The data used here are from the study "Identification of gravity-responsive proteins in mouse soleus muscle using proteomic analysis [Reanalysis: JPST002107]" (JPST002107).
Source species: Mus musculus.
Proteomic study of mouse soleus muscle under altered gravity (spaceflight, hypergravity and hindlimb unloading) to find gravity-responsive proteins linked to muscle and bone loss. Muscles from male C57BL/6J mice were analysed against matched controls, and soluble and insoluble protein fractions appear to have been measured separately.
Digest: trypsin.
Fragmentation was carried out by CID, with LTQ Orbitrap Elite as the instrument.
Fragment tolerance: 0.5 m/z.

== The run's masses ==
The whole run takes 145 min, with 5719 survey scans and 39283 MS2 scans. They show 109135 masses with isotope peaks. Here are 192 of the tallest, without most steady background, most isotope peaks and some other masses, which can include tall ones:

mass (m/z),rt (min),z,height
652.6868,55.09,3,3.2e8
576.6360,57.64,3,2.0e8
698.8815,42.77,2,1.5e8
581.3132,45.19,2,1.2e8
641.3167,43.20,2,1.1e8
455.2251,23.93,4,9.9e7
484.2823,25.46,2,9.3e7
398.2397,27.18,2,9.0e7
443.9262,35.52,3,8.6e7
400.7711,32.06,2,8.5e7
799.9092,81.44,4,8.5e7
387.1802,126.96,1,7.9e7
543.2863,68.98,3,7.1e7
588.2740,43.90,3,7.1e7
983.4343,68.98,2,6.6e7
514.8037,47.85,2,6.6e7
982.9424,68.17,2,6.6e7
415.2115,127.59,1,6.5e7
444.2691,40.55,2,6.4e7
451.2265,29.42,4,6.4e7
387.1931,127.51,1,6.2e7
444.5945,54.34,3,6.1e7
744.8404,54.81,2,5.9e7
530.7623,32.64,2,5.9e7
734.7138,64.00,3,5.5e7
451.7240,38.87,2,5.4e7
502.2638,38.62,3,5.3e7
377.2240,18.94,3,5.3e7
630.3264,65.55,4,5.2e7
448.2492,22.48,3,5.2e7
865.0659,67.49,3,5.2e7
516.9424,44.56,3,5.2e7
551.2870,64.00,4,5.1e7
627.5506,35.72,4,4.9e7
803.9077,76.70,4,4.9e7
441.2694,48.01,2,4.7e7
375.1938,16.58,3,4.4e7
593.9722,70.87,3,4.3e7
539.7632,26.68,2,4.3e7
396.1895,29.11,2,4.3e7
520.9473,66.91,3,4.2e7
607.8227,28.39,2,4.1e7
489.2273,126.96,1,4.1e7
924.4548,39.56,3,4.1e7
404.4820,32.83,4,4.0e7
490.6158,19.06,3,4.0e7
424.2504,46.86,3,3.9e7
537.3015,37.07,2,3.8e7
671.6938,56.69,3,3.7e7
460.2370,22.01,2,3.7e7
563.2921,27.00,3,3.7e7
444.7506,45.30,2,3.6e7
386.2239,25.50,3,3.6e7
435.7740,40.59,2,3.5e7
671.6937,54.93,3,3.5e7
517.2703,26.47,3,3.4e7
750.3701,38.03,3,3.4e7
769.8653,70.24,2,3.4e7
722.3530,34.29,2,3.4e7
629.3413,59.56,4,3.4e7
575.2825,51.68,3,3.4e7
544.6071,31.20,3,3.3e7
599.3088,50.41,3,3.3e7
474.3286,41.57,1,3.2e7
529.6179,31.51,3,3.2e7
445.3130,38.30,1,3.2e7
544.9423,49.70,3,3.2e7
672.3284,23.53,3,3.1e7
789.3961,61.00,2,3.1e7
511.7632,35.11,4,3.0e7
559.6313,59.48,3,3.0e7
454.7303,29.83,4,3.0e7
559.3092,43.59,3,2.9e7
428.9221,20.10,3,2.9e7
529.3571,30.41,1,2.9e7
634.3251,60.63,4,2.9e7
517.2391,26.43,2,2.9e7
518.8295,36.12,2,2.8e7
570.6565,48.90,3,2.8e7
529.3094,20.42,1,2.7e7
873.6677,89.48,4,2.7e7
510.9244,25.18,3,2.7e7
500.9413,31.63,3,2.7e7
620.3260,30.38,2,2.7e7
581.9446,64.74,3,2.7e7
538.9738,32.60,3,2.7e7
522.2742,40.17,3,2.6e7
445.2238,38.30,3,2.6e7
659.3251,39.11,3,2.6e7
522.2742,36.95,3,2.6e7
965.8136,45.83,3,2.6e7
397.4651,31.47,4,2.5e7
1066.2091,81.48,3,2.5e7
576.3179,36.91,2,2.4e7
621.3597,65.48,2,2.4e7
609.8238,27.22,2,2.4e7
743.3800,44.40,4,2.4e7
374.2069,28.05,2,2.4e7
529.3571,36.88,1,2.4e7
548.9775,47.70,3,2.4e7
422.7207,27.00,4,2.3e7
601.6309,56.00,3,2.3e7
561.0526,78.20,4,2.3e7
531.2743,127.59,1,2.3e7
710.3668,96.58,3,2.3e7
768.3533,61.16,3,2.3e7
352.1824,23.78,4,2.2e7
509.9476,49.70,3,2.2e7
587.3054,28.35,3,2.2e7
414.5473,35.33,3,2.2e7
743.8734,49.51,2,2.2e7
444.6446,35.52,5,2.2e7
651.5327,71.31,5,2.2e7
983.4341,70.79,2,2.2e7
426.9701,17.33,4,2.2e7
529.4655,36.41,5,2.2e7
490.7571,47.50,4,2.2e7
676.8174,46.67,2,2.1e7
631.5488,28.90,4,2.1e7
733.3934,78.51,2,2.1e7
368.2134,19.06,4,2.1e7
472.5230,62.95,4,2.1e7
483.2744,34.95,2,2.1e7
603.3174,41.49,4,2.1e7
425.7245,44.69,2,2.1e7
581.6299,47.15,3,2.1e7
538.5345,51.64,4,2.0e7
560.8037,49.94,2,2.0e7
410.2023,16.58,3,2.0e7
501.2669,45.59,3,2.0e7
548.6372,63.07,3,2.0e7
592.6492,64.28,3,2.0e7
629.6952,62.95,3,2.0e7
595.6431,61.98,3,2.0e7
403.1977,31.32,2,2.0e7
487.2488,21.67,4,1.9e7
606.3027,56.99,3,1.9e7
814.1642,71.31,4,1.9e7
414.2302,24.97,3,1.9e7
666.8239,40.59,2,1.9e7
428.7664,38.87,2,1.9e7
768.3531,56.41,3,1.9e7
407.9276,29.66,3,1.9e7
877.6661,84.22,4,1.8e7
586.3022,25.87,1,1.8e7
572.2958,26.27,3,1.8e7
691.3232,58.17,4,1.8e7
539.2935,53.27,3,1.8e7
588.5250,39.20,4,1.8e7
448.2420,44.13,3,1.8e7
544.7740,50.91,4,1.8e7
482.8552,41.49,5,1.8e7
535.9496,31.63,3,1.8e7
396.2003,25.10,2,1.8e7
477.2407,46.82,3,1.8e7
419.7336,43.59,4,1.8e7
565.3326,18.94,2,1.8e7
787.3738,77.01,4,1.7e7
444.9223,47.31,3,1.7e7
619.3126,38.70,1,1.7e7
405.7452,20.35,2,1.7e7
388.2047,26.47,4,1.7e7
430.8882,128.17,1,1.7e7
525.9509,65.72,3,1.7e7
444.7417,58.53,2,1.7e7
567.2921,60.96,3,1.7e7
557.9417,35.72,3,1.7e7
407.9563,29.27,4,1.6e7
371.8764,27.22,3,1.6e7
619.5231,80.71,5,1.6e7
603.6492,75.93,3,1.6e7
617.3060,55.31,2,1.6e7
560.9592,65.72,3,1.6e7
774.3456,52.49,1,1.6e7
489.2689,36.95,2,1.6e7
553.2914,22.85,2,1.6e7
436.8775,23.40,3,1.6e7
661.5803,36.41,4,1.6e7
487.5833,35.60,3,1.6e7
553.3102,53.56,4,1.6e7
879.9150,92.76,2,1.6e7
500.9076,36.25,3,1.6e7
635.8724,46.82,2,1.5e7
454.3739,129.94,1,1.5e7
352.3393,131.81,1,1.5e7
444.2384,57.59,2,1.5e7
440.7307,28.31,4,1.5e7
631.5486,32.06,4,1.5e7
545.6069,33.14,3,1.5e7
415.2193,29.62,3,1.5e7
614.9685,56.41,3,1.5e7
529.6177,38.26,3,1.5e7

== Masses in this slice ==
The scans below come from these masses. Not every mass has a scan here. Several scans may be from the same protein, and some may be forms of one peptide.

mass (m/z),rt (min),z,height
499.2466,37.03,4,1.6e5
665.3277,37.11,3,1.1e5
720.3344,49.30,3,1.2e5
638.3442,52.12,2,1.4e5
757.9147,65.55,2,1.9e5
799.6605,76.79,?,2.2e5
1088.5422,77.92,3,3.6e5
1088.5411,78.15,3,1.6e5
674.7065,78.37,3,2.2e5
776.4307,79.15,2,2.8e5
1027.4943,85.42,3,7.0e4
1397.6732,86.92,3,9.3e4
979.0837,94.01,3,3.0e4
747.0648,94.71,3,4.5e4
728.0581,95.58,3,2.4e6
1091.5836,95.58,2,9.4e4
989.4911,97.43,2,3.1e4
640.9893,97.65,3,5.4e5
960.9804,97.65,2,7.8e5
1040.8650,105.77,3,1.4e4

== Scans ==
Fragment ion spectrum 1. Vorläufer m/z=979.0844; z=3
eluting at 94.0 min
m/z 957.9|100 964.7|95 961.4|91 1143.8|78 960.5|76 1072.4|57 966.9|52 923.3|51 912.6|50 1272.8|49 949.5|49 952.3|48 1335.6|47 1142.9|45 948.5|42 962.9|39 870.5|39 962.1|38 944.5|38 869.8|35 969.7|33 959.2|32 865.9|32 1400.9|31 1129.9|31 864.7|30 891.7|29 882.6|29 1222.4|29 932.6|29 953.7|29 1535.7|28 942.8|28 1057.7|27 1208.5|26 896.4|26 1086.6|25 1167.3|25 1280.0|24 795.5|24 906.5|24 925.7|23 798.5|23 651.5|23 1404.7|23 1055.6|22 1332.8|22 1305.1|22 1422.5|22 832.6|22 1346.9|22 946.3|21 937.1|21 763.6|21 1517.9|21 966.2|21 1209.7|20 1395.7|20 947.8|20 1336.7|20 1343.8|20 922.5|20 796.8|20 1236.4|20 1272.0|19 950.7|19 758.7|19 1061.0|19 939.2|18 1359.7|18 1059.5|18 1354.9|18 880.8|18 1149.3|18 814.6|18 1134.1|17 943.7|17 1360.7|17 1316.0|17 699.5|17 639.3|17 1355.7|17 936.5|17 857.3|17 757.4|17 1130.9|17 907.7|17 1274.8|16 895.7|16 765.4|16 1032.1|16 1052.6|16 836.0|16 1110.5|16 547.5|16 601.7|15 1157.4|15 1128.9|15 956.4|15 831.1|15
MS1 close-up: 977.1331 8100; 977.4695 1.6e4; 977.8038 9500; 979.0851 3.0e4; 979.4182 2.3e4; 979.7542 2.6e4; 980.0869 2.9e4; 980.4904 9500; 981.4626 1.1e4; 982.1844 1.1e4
Peaks accounted for: 651.5 [y6], 798.5 [y7 +F], 912.6 [y8 +N], 1072.4 [y9 +C[Carbamidomethyl]], 1143.8 [y10 +A], 1343.8 [y12 +AE], 1400.9 [y13 +G], 757.4 [y14(2+) +L], 939.2 [y17(2+) +YLS], 944.5 [b10], 1059.5 [b11 +D], 1335.6 [b13 +YL], 1535.7 [b15 +SL], 832.6 [b17(2+) +GA], 932.6 [b19(2+) +EA], 1142.9 [b22(2+) +C[Carbamidomethyl]NF], 1359.7 [b26(2+)], 1272.8 [y11 or b24(2+)], 1336.7 [b13 iso1]
Sequence: [Carbamidomethyl]-GTGGDSGPEEDYLSLGAEAC[Carbamidomethyl]NFMQSSAK
Confidence in the match: very low, 35%
Close rivals: GTGGDSGPE[Carbamidomethyl]EDYLSLGAEAC[Carbamidomethyl]NFMQSSAK - very low, 15%; GTGGD[Carbamidomethyl]SGPEEDYLSLGAEAC[Carbamidomethyl]NFMQSSAK - very low, 10%; GTGGDSGPEE[Carbamidomethyl]DYLSLGAEAC[Carbamidomethyl]NFMQSSAK - very low, 5%; anything else - very low, 35%
Localization is not certain.

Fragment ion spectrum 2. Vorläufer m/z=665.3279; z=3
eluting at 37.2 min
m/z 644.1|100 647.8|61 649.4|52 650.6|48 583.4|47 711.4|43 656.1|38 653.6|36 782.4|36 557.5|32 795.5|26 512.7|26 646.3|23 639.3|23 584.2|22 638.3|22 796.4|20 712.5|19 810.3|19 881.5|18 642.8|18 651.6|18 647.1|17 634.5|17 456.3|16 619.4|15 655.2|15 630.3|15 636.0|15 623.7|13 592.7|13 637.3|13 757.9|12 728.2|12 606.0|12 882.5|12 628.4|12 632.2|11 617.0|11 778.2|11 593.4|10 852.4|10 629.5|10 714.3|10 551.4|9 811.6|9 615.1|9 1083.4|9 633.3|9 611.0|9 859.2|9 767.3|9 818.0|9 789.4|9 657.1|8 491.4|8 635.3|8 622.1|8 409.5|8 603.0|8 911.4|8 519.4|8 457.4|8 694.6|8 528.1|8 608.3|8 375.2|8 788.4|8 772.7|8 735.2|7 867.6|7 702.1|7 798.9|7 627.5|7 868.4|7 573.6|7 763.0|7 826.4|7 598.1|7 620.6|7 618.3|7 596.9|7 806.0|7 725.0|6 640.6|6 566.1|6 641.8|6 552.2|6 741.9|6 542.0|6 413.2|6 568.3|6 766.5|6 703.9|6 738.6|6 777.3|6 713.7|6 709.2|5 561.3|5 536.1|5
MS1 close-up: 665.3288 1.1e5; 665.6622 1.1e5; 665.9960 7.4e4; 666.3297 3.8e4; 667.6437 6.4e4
Peaks accounted for: 375.2 [y3 +TVR], 583.4 [y5 +AH], 711.4 [y6 +Q], 456.3 [y8(2+) +TV], 557.5 [y10(2+) +SD], 615.1 [y11(2+) +D], 714.3 [y13(2+) +VV], 795.5 [y14(2+) +Y], 568.3 [b4], 766.5 [b6 +VV], 881.5 [b7 +D], 1083.4 [b9 +SD], 741.9 [b13(2+)], 649.4 [b5-H2O], 584.2 [y5 iso1], 712.5 [y6 iso1], 882.5 [b7 iso1]
Sequence: M[Oxidation]EKYVVDSDTVQAHTVR
Confidence in the match: very high, 99%
Close rivals: none close

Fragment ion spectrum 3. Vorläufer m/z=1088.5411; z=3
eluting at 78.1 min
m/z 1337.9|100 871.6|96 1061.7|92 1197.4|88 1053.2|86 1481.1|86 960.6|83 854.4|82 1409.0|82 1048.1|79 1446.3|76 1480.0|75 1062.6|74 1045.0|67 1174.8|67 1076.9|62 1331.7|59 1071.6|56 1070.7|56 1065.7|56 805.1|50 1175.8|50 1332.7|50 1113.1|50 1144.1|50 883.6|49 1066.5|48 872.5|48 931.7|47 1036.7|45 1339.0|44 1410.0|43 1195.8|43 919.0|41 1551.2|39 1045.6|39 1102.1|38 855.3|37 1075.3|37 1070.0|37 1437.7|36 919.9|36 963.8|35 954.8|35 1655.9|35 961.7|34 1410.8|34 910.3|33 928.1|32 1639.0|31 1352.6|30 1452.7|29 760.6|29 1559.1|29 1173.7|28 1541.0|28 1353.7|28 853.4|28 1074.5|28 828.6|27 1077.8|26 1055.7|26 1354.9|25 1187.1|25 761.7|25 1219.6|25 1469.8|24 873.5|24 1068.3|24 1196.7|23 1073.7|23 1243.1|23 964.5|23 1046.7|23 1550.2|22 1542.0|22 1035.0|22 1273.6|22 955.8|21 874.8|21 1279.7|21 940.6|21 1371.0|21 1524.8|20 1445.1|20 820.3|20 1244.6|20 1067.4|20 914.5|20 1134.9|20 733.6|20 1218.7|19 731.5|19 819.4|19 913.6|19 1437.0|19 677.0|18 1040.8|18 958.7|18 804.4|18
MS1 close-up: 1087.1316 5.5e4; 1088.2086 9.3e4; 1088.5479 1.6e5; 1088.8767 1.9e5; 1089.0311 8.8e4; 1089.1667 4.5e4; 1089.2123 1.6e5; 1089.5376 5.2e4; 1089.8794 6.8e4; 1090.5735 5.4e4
Peaks accounted for: 760.6 [y7], 960.6 [y9 +SL], 1061.7 [y10 +T], 1174.8 [y11 +L], 1337.9 [y12 +Y], 1409.0 [y13 +A], 1480.0 [y14 +A], 1469.8 [b13], 1655.9 [b15 +AD], 828.6 [b15(2+)], 928.1 [b17(2+) +KA], 963.8 [b18(2+) +A], 1045.0 [b19(2+) +Y], 1195.8 [b22(2+) +LTS], 1452.7 [b13-NH3], 1437.0 [b27-H2O(2+)], 940.6 [a8], 1559.1 [b29(2+) or y29-H2O(2+)], 961.7 [y9 iso1], 1062.6 [y10 iso1], 1175.8 [y11 iso1], 1339.0 [y12 iso1], 1410.0 [y13 iso1]
Sequence: QREEQAEPDGTEVADKAAYLTSLNSADLLK at M+1
Confidence in the match: high, 85%
Close rivals: anything else - very low, 15%

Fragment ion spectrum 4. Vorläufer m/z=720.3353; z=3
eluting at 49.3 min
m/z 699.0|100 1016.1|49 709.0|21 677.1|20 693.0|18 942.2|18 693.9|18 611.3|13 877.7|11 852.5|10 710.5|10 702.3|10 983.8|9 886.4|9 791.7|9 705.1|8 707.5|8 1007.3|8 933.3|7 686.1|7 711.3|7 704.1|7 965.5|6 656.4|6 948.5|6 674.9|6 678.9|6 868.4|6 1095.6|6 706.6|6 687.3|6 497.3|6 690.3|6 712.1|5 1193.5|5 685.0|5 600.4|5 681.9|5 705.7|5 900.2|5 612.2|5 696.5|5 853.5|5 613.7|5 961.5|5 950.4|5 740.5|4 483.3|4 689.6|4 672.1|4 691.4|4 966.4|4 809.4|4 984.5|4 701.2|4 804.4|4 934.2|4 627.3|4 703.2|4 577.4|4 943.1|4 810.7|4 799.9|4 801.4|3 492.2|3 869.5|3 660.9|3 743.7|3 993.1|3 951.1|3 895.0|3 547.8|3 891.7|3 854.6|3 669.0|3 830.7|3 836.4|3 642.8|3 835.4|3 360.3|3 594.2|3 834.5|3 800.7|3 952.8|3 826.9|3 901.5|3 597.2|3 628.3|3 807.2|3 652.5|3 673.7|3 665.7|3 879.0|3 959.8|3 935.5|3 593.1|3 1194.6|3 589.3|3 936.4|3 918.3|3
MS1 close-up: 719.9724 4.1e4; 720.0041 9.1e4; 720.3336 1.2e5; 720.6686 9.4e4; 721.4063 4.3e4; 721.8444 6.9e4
Peaks accounted for: 360.3 [y3 +ANR], 497.3 [y4 +H], 611.3 [y5 +N], 1095.6 [y9], 791.7 [y13(2+)], 877.7 [y15(2+) +GD], 942.2 [y16(2+) +E], 1016.1 [y17(2+) +M[Oxidation]], 690.3 [b6], 804.4 [b7 +N], 1193.5 [b10 +EME], 983.8 [b17-H2O(2+)], 612.2 [y5 iso1], 1194.6 [b10 iso1]
Sequence: KM[Oxidation]EGDLNEMEIQ[Deamidated]LNHANR
Confidence in the match: moderate, 65%
Close rivals: KM[Oxidation]EGDLNEMEIQLN[Deamidated]HANR - very low, 20%; anything else - very low, 15%
Localization is not certain.

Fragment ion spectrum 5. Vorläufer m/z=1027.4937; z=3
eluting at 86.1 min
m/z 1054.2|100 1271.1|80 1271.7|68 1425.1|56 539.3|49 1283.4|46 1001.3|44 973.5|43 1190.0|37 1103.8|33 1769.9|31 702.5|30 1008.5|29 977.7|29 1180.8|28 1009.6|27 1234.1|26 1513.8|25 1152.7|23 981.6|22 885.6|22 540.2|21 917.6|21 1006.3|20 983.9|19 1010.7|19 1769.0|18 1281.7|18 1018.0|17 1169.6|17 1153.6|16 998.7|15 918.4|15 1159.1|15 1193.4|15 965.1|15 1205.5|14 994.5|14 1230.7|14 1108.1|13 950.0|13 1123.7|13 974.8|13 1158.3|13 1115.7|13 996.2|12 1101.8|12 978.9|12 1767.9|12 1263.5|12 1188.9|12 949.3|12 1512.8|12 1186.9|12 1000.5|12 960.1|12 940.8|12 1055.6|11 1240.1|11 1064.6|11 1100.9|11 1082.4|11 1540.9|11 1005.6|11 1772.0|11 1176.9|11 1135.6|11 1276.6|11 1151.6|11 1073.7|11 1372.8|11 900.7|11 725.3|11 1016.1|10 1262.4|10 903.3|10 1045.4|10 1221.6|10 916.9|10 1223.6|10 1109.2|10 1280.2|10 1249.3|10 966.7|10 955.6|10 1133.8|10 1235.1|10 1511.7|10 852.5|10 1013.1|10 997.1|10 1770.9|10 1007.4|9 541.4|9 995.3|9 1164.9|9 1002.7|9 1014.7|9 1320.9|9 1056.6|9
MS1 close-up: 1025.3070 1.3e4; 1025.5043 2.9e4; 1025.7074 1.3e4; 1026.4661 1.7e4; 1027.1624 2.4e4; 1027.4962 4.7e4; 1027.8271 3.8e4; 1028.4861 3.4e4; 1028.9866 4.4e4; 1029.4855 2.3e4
Peaks accounted for: 539.3 [y5], 702.5 [y6 +Y], 1064.6 [y9 +FSQ], 1151.6 [y10 +S], 1767.9 [y15], 977.7 [y16(2+) +K[Carboxymethyl]], 1006.3 [y17(2+) +G], 1054.2 [y18(2+) +P], 1103.8 [y19(2+) +V], 1169.6 [y20(2+) +M], 1234.1 [y21(2+) +E], 1283.4 [y22(2+) +V], 973.5 [b10], 1190.0 [b22(2+)], 1271.7 [b23(2+) +Y], 1425.1 [b26(2+) +PPL], 725.3 [b8-H2O], 955.6 [b10-H2O], 917.6 [y8 or y24(3+)], 540.2 [y5 iso1]
Sequence: SGDAAIVEMVPGK[Carboxymethyl]PMC[Carbamidomethyl]VESFSQYPPLGR
Confidence in the match: moderate, 70%
Close rivals: anything else - very low, 30%

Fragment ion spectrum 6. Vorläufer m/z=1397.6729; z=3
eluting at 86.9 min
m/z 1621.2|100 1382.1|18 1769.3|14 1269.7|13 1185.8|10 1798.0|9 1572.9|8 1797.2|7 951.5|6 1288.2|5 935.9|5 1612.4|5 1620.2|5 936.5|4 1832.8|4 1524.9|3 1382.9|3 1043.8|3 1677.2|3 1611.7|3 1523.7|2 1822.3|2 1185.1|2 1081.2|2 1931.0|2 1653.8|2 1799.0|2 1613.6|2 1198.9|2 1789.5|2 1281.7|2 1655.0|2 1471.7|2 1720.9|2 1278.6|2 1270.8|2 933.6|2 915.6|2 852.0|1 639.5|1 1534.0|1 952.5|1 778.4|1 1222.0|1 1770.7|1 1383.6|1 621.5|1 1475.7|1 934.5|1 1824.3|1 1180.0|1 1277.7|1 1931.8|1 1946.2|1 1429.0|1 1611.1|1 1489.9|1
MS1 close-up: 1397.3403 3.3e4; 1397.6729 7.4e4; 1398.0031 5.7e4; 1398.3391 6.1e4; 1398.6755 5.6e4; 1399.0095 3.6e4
Peaks accounted for: 935.9 [y16(2+)], 1185.8 [y20(2+)], 1269.7 [y22(2+) +PA], 1382.1 [y24(2+) +PQ], 1523.7 [y26(2+) +PW], 1621.2 [y28(2+) +PP], 1081.2 [y28(3+)], 1769.3 [y31(2+) +PAQ], 1797.2 [y32(2+) +G], 1832.8 [y33(2+) +A], 1931.0 [y35(2+) +PV], 951.5 [b11], 1653.8 [b17], 1611.7 [y28-H2O(2+)], 952.5 [b11 iso1], 1655.0 [b17 iso1]
Sequence: GVSSPVAGPAQPPPWPQPAPWSQ[Deamidated]PAFYDSSEQIASRDER
Confidence in the match: moderate, 65%
Close rivals: GVSSPVAGPAQPPPWPQPAPWSQPAFYDSSEQ[Deamidated]IASRDER - very low, 10%; anything else - very low, 25%
Localization is not certain.

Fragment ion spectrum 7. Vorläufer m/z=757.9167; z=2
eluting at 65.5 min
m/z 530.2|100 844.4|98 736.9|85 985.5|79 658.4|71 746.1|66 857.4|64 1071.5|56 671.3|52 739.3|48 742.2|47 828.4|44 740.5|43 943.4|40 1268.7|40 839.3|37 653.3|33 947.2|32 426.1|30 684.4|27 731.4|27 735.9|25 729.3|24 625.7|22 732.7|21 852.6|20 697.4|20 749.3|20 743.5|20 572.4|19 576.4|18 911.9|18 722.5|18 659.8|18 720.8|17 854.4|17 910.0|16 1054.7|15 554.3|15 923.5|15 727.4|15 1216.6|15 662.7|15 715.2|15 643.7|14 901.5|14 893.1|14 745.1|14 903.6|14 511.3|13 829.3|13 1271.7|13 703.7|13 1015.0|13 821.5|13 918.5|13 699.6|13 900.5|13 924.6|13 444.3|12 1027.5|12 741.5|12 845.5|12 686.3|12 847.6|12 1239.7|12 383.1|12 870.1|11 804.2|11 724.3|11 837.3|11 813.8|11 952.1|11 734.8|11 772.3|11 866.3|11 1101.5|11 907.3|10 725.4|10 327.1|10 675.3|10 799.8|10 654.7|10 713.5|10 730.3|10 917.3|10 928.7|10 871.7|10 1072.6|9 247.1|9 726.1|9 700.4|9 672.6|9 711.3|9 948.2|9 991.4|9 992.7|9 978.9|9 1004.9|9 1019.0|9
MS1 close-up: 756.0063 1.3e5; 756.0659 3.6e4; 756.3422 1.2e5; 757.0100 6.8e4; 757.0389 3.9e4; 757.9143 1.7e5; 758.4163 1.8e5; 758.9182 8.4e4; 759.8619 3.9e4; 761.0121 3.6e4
Peaks accounted for: 247.1 [y2 +VE], 530.2 [y5 +PSV], 658.4 [y6 +K], 844.4 [y7 +W], 943.4 [y8 +V], 1071.5 [y9 +Q], 1271.7 [y11 +TV], 444.3 [b5], 572.4 [b6 +Q], 671.3 [b7 +V], 857.4 [b8 +W], 985.5 [b9 +K], 1268.7 [b12 +PSV], 327.1 [b4-H2O], 426.1 [b5-H2O], 554.3 [b6-H2O], 653.3 [b7-H2O], 845.5 [y7 iso1], 1072.6 [y9 iso1]
Sequence: SGVTVQVWKPSVVE
Confidence in the match: very high, 99%
Close rivals: none close

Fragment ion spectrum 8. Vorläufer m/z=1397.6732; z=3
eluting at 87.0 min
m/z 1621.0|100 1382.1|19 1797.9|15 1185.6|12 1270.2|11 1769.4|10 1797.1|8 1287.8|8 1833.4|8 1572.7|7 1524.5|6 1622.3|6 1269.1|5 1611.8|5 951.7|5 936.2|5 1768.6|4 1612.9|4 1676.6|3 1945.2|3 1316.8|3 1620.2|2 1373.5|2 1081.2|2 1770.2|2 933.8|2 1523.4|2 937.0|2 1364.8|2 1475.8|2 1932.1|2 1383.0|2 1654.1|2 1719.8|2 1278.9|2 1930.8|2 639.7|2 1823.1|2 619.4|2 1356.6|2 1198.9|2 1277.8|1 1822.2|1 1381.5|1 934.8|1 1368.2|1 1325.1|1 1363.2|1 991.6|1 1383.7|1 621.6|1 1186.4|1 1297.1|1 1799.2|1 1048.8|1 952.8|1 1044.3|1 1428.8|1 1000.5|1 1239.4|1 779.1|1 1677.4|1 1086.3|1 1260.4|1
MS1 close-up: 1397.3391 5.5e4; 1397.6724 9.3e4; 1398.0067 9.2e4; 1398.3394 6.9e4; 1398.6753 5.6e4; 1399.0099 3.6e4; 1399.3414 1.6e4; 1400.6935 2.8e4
Peaks accounted for: 1185.6 [y20(2+)], 1382.1 [y24(2+)], 1572.7 [y27(2+) +PPW], 1621.0 [y28(2+) +P], 1287.8 [y35(3+)], 1316.8 [y36(3+) +S], 1611.8 [y28-H2O(2+)]
Sequence: GVSSPVAGPAQPPPWPQPAPWSQPAFYDSSEQ[Deamidated]IASRDER
Confidence in the match: low, 60%
Close rivals: GVSSPVAGPAQPPPWPQPAPWSQ[Deamidated]PAFYDSSEQIASRDER - very low, 15%; anything else - very low, 25%
Localization is not certain.

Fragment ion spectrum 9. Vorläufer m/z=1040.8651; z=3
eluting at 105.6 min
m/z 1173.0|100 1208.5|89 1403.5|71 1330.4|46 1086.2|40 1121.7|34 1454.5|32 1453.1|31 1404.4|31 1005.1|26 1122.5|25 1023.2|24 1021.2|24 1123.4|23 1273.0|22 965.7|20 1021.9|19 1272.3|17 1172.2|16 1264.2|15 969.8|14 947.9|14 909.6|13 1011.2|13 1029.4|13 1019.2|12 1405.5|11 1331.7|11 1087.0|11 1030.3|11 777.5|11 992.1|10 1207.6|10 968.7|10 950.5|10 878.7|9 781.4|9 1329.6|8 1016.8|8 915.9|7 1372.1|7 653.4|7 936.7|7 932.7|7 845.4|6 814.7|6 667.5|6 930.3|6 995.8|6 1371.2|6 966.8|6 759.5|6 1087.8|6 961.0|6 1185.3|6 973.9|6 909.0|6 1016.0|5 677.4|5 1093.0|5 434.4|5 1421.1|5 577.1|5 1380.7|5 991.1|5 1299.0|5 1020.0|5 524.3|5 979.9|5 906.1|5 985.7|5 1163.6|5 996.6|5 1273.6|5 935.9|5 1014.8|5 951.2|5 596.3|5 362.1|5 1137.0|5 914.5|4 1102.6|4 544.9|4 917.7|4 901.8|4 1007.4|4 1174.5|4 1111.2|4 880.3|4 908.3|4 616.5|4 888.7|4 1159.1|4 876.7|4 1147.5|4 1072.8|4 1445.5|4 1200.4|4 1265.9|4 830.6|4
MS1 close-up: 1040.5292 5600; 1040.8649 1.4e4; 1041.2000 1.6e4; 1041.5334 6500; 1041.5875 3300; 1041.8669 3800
Peaks accounted for: 830.6 [y7], 909.0 [y16(2+)], 965.7 [y17(2+) +L], 1029.4 [y18(2+) +Q], 1086.2 [y19(2+) +L], 1121.7 [y20(2+) +A], 1172.2 [y21(2+) +T], 1207.6 [y22(2+) +A], 1272.3 [y23(2+) +E], 1329.6 [y24(2+) +D], 1403.5 [y25(2+) +M[Oxidation]], 1453.1 [y26(2+) +V], 577.1 [b5], 777.5 [b7 +EA], 1016.8 [b19(2+)]
Sequence: SQVM[Oxidation]DEATALQLQEGLTSIEEVTKNLQK at M+1
Confidence in the match: high, 85%
Close rivals: anything else - very low, 15%

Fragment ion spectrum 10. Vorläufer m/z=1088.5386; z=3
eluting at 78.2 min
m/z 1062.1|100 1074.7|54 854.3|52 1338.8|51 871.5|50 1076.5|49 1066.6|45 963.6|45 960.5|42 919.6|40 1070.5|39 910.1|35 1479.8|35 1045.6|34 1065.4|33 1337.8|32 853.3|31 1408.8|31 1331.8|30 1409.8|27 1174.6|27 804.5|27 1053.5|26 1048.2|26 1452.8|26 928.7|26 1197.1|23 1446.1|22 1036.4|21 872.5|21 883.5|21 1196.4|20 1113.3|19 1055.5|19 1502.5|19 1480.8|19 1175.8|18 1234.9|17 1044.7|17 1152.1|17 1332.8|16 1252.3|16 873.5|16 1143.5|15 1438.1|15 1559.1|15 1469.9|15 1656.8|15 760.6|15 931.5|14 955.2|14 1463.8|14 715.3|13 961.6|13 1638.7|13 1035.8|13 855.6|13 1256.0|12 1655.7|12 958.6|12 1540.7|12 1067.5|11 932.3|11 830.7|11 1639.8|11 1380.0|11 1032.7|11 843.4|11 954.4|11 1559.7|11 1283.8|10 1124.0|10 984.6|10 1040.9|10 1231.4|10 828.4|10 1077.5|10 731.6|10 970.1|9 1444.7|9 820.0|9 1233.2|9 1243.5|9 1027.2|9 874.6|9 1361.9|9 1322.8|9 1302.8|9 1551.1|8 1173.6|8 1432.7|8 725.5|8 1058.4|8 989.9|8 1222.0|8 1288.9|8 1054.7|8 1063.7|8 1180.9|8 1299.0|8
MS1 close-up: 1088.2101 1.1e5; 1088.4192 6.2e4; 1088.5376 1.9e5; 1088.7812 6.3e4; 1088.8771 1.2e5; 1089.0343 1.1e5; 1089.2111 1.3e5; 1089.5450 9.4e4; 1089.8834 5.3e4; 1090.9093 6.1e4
Peaks accounted for: 760.6 [y7], 960.5 [y9 +SL], 1174.6 [y11 +LT], 1337.8 [y12 +Y], 1408.8 [y13 +A], 1479.8 [y14 +A], 804.5 [y15(2+) +K], 1062.1 [y20(2+)], 871.5 [b7], 1540.7 [b14], 1655.7 [b15 +D], 828.4 [b15(2+)], 963.6 [b18(2+) +KAA], 1152.1 [b21(2+) +YLT], 1502.5 [b28(2+)], 1252.3 [b23(2+) or y24-H2O(2+)], 1559.1 [b29(2+) or y29-H2O(2+)], 872.5 [b7 iso1], 961.6 [y9 iso1], 1175.8 [y11 iso1], 1409.8 [y13 iso1], 1480.8 [y14 iso1], 1656.8 [b15 iso1]
Sequence: QREEQAEPDGTEVADKAAYLTSLNSADLLK at M+1
Confidence in the match: moderate, 75%
Close rivals: anything else - very low, 25%

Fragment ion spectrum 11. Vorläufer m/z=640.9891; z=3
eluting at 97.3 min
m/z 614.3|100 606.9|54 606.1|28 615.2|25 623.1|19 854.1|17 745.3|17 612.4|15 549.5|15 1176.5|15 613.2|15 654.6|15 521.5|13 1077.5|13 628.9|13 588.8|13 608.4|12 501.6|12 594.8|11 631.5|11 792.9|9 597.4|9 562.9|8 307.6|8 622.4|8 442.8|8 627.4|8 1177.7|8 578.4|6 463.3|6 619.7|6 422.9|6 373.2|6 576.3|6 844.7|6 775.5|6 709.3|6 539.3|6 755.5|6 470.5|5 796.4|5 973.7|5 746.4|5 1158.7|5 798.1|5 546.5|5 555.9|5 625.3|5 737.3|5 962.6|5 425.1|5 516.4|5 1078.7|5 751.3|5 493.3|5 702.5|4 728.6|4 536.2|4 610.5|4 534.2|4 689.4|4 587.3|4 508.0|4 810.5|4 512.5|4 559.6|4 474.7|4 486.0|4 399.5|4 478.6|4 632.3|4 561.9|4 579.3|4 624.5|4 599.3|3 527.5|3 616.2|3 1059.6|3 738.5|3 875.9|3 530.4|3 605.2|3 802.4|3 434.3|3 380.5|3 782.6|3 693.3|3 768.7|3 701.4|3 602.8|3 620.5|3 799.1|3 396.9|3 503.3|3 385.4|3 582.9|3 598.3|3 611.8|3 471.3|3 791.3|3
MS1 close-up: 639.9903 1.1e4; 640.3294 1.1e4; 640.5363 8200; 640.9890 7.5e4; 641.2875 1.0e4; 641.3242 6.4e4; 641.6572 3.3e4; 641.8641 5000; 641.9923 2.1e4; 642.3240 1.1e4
Peaks accounted for: 614.3 [y5], 745.3 [y6 +M], 854.1 [y14(2+)], 1077.5 [b9], 1176.5 [b10 +V], 588.8 [b10(2+)], 654.6 [b11(2+) +M], 746.4 [y6 iso1], 1177.7 [b10 iso1]
Sequence: TIDWVSFVEVMPQNQK
Confidence in the match: very high, 99%
Close rivals: none close

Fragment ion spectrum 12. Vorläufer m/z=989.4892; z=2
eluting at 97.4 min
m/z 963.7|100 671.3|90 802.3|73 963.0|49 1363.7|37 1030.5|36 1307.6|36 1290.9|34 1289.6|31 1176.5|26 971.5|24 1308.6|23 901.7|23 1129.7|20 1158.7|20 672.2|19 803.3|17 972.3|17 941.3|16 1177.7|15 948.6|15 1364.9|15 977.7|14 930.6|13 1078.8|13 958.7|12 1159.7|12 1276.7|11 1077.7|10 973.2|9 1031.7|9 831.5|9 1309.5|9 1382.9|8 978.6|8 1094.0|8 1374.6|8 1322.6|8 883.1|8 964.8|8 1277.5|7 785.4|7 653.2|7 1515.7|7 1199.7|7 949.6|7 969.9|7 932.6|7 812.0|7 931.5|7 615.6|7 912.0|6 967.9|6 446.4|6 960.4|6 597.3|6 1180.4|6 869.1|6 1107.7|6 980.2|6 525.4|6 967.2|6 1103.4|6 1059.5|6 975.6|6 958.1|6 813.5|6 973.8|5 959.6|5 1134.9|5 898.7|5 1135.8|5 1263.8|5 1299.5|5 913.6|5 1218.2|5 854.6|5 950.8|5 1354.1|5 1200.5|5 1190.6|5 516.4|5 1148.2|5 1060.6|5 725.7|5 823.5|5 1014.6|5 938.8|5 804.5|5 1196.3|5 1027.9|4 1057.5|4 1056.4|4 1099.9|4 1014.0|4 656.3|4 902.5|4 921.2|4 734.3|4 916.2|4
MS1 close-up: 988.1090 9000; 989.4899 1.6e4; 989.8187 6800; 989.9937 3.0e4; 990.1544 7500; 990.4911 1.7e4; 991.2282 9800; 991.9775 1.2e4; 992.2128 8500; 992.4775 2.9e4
Peaks accounted for: none
Sequence: unassigned

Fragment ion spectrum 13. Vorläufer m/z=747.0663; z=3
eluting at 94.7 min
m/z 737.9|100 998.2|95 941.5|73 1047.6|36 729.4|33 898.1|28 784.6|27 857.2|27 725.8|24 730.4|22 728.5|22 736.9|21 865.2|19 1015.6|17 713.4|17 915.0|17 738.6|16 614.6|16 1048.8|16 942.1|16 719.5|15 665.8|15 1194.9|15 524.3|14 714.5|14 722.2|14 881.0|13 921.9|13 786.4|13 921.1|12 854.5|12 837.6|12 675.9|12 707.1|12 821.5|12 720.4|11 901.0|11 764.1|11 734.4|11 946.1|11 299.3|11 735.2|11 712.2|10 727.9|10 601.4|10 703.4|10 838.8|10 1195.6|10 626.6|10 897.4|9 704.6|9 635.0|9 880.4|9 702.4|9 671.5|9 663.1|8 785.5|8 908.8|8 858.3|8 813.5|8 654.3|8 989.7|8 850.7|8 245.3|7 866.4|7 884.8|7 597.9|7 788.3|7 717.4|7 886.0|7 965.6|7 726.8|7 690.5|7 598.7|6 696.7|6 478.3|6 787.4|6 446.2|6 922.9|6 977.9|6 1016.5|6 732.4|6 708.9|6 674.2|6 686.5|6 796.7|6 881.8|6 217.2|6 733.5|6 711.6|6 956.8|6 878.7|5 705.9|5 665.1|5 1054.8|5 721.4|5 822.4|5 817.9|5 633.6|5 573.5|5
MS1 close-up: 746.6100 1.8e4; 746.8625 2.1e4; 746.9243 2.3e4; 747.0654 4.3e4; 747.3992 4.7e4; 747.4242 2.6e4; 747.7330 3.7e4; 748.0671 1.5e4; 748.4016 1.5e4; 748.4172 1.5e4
Peaks accounted for: 614.6 [y6], 784.6 [y8 +AV], 854.5 [y15(2+)], 898.1 [y16(2+) +S], 941.5 [y17(2+) +S], 998.2 [y18(2+) +I], 1054.8 [y19(2+) +L], 245.3 [b2 +ML], 728.5 [b12(2+)], 764.1 [b13(2+) +A], 813.5 [b14(2+) +V], 299.3 [y3-H2O], 719.5 [b12-H2O(2+)], 217.2 [a2], 626.6 [y11(2+) or b11-H2O(2+)], 785.5 [y8 iso1]
Sequence: MLISSEDVLH[Carbamidomethyl]SWAVPSLGLK
Confidence in the match: low, 45%
Close rivals: MLISSE[Carbamidomethyl]DVLHSWAVPSLGLK - very low, 10%; MLISSED[Carbamidomethyl]VLHSWAVPSLGLK - very low, 10%; anything else - very low, 35%
Localization is not certain.

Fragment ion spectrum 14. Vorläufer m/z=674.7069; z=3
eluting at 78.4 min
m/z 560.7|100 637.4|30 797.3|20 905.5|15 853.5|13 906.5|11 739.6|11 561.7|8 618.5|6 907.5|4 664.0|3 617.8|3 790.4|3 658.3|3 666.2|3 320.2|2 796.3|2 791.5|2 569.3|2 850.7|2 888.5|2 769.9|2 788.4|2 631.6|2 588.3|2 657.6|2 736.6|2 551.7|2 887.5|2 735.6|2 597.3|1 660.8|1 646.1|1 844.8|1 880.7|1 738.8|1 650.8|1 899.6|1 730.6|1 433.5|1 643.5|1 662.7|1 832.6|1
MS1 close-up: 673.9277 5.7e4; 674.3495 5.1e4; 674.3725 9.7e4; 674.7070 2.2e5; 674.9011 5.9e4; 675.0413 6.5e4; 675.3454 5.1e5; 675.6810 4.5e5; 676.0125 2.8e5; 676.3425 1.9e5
Peaks accounted for: none
Sequence: not identified

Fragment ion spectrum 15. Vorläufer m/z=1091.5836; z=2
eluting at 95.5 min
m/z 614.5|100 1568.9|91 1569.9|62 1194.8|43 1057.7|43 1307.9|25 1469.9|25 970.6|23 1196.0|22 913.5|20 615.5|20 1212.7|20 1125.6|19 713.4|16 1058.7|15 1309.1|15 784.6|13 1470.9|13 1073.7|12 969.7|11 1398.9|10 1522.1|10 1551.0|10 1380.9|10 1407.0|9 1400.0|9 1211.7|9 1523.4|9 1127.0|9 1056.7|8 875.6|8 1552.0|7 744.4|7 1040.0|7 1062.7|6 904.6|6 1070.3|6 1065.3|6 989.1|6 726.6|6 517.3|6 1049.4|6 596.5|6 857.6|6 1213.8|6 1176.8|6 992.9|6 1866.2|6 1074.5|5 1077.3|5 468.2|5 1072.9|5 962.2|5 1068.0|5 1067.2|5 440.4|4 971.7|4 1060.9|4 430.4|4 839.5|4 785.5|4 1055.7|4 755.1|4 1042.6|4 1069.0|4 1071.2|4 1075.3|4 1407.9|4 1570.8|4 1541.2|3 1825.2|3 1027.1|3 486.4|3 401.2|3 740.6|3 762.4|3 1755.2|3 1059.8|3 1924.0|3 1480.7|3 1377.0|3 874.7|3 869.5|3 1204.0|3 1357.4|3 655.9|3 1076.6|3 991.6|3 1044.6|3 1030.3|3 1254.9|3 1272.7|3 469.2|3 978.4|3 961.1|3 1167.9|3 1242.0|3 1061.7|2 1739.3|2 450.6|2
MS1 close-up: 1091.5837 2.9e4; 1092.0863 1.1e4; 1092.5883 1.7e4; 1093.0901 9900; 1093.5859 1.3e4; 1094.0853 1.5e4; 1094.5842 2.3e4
Peaks accounted for: 430.4 [y4], 517.3 [y5 +S], 614.5 [y6 +P], 713.4 [y7 +V], 784.6 [y8 +A], 1057.7 [y10 +SW], 1194.8 [y11 +H], 1307.9 [y12 +L], 1407.0 [y13 +V], 1522.1 [y14 +D], 869.5 [y16(2+) +SE], 1825.2 [y17 +S], 969.7 [y18(2+) +I], 875.6 [b8], 1125.6 [b10 +LH], 1212.7 [b11 +S], 1398.9 [b12 +W], 1469.9 [b13 +A], 1568.9 [b14 +V], 1866.2 [b17 +PSL], 596.5 [y6-H2O], 1176.8 [y11-H2O], 857.6 [b8-H2O], 1380.9 [b12-H2O], 1551.0 [b14-H2O], 970.6 [y9 or b9-H2O], 615.5 [y6 iso1], 785.5 [y8 iso1], 1058.7 [y10 iso1], 1213.8 [b11 iso1], 1309.1 [y12 iso1], 1400.0 [b12 iso1], 1407.9 [y13 iso1], 1470.9 [b13 iso1], 1552.0 [b14-H2O iso1], 1569.9 [b14 iso1]
Sequence: MLISSEDVLHSWAVPSLGLK
Confidence in the match: very high, 99%
Close rivals: none close

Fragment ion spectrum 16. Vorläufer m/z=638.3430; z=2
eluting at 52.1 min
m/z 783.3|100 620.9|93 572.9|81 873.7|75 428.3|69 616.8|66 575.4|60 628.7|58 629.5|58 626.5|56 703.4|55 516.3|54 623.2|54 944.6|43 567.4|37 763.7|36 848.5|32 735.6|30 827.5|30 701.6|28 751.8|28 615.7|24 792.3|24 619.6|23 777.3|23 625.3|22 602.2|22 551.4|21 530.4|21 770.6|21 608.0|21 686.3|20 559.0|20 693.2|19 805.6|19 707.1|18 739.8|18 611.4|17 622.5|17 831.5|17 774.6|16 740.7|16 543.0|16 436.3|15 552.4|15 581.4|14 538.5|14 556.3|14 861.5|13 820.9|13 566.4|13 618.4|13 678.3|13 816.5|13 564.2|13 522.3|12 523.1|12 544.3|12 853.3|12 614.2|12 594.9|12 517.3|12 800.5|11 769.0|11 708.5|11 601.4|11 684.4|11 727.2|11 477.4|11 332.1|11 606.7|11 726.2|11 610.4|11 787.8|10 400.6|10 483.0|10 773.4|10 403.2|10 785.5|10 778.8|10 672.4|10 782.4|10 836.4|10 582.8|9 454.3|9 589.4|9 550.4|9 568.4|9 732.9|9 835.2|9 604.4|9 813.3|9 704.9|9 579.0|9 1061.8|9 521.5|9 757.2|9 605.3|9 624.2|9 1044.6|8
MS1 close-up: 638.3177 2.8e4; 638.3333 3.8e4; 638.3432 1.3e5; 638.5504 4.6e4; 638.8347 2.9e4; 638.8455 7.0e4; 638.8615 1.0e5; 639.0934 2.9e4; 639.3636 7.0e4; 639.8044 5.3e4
Peaks accounted for: 428.3 [y4], 575.4 [y5 +F], 703.4 [y6 +Q], 816.5 [y7 +L], 944.6 [y9 +AG], 332.1 [b3 +SSR[Deamidated]], 403.2 [b4 +A], 848.5 [b8], 1044.6 [b10 +PV], 556.3 [b6-NH3], 684.4 [b7-NH3], 831.5 [b8-NH3]
Sequence: SSR[Deamidated]AGLQFPVGR
Confidence in the match: high, 90%
Close rivals: none close

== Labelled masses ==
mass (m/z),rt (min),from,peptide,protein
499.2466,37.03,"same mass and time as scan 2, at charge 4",M[Oxidation]EKYVVDSDTVQAHTVR,Synpo2
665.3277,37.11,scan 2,M[Oxidation]EKYVVDSDTVQAHTVR,Synpo2
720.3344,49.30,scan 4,KM[Oxidation]EGDLNEMEIQ[Deamidated]LNHANR (site uncertain),Myh4 (or a close relative)
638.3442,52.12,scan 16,SSR[Deamidated]AGLQFPVGR,H2ac4 (or a close relative)
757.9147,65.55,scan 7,SGVTVQVWKPSVVE,Synpo2
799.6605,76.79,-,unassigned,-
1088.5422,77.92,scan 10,QREEQAEPDGTEVADKAAYLTSLNSADLLK at M+1 (uncertain),"Myh4, if the peptide is right"
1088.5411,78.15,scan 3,QREEQAEPDGTEVADKAAYLTSLNSADLLK at M+1,Myh4
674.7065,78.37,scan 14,unassigned,-
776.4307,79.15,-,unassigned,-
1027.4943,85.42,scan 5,SGDAAIVEMVPGK[Carboxymethyl]PMC[Carbamidomethyl]VESFSQYPPLGR (uncertain),"Eef1a2, if the peptide is right"
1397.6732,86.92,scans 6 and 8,GVSSPVAGPAQPPPWPQPAPWSQ[Deamidated]PAFYDSSEQIASRDER (uncertain),"Synpo2, if the peptide is right"
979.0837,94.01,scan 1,[Carbamidomethyl]-GTGGDSGPEEDYLSLGAEAC[Carbamidomethyl]NFMQSSAK (only a guess),"Synpo2, if the peptide is right"
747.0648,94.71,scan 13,MLISSEDVLH[Carbamidomethyl]SWAVPSLGLK (only a guess),"Mtco2, if the peptide is right"
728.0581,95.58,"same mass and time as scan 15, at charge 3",MLISSEDVLHSWAVPSLGLK,Mtco2
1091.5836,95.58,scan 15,MLISSEDVLHSWAVPSLGLK,Mtco2
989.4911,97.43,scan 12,unassigned,-
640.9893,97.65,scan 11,TIDWVSFVEVMPQNQK,Atp5pd
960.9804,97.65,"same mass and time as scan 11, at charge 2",TIDWVSFVEVMPQNQK,Atp5pd
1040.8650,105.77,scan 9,SQVM[Oxidation]DEATALQLQEGLTSIEEVTKNLQK at M+1,Plec

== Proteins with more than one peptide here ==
- Scans 2 and 7: 2 peptides of Synaptopodin-2 (Synpo2, Q91YE8). These scans cover residues 876-892 and 1073-1086 of its 1087 residues. Scans 1, 6 and 8 may belong here too.
- Scans 3 and 4: 2 peptides of Myosin-4 (Myh4, Q5SX39). These scans cover residues 371-400 and 1621-1638 of its 1939 residues. 1 of the peptides could also come from a close relative. Scan 10 may belong here too.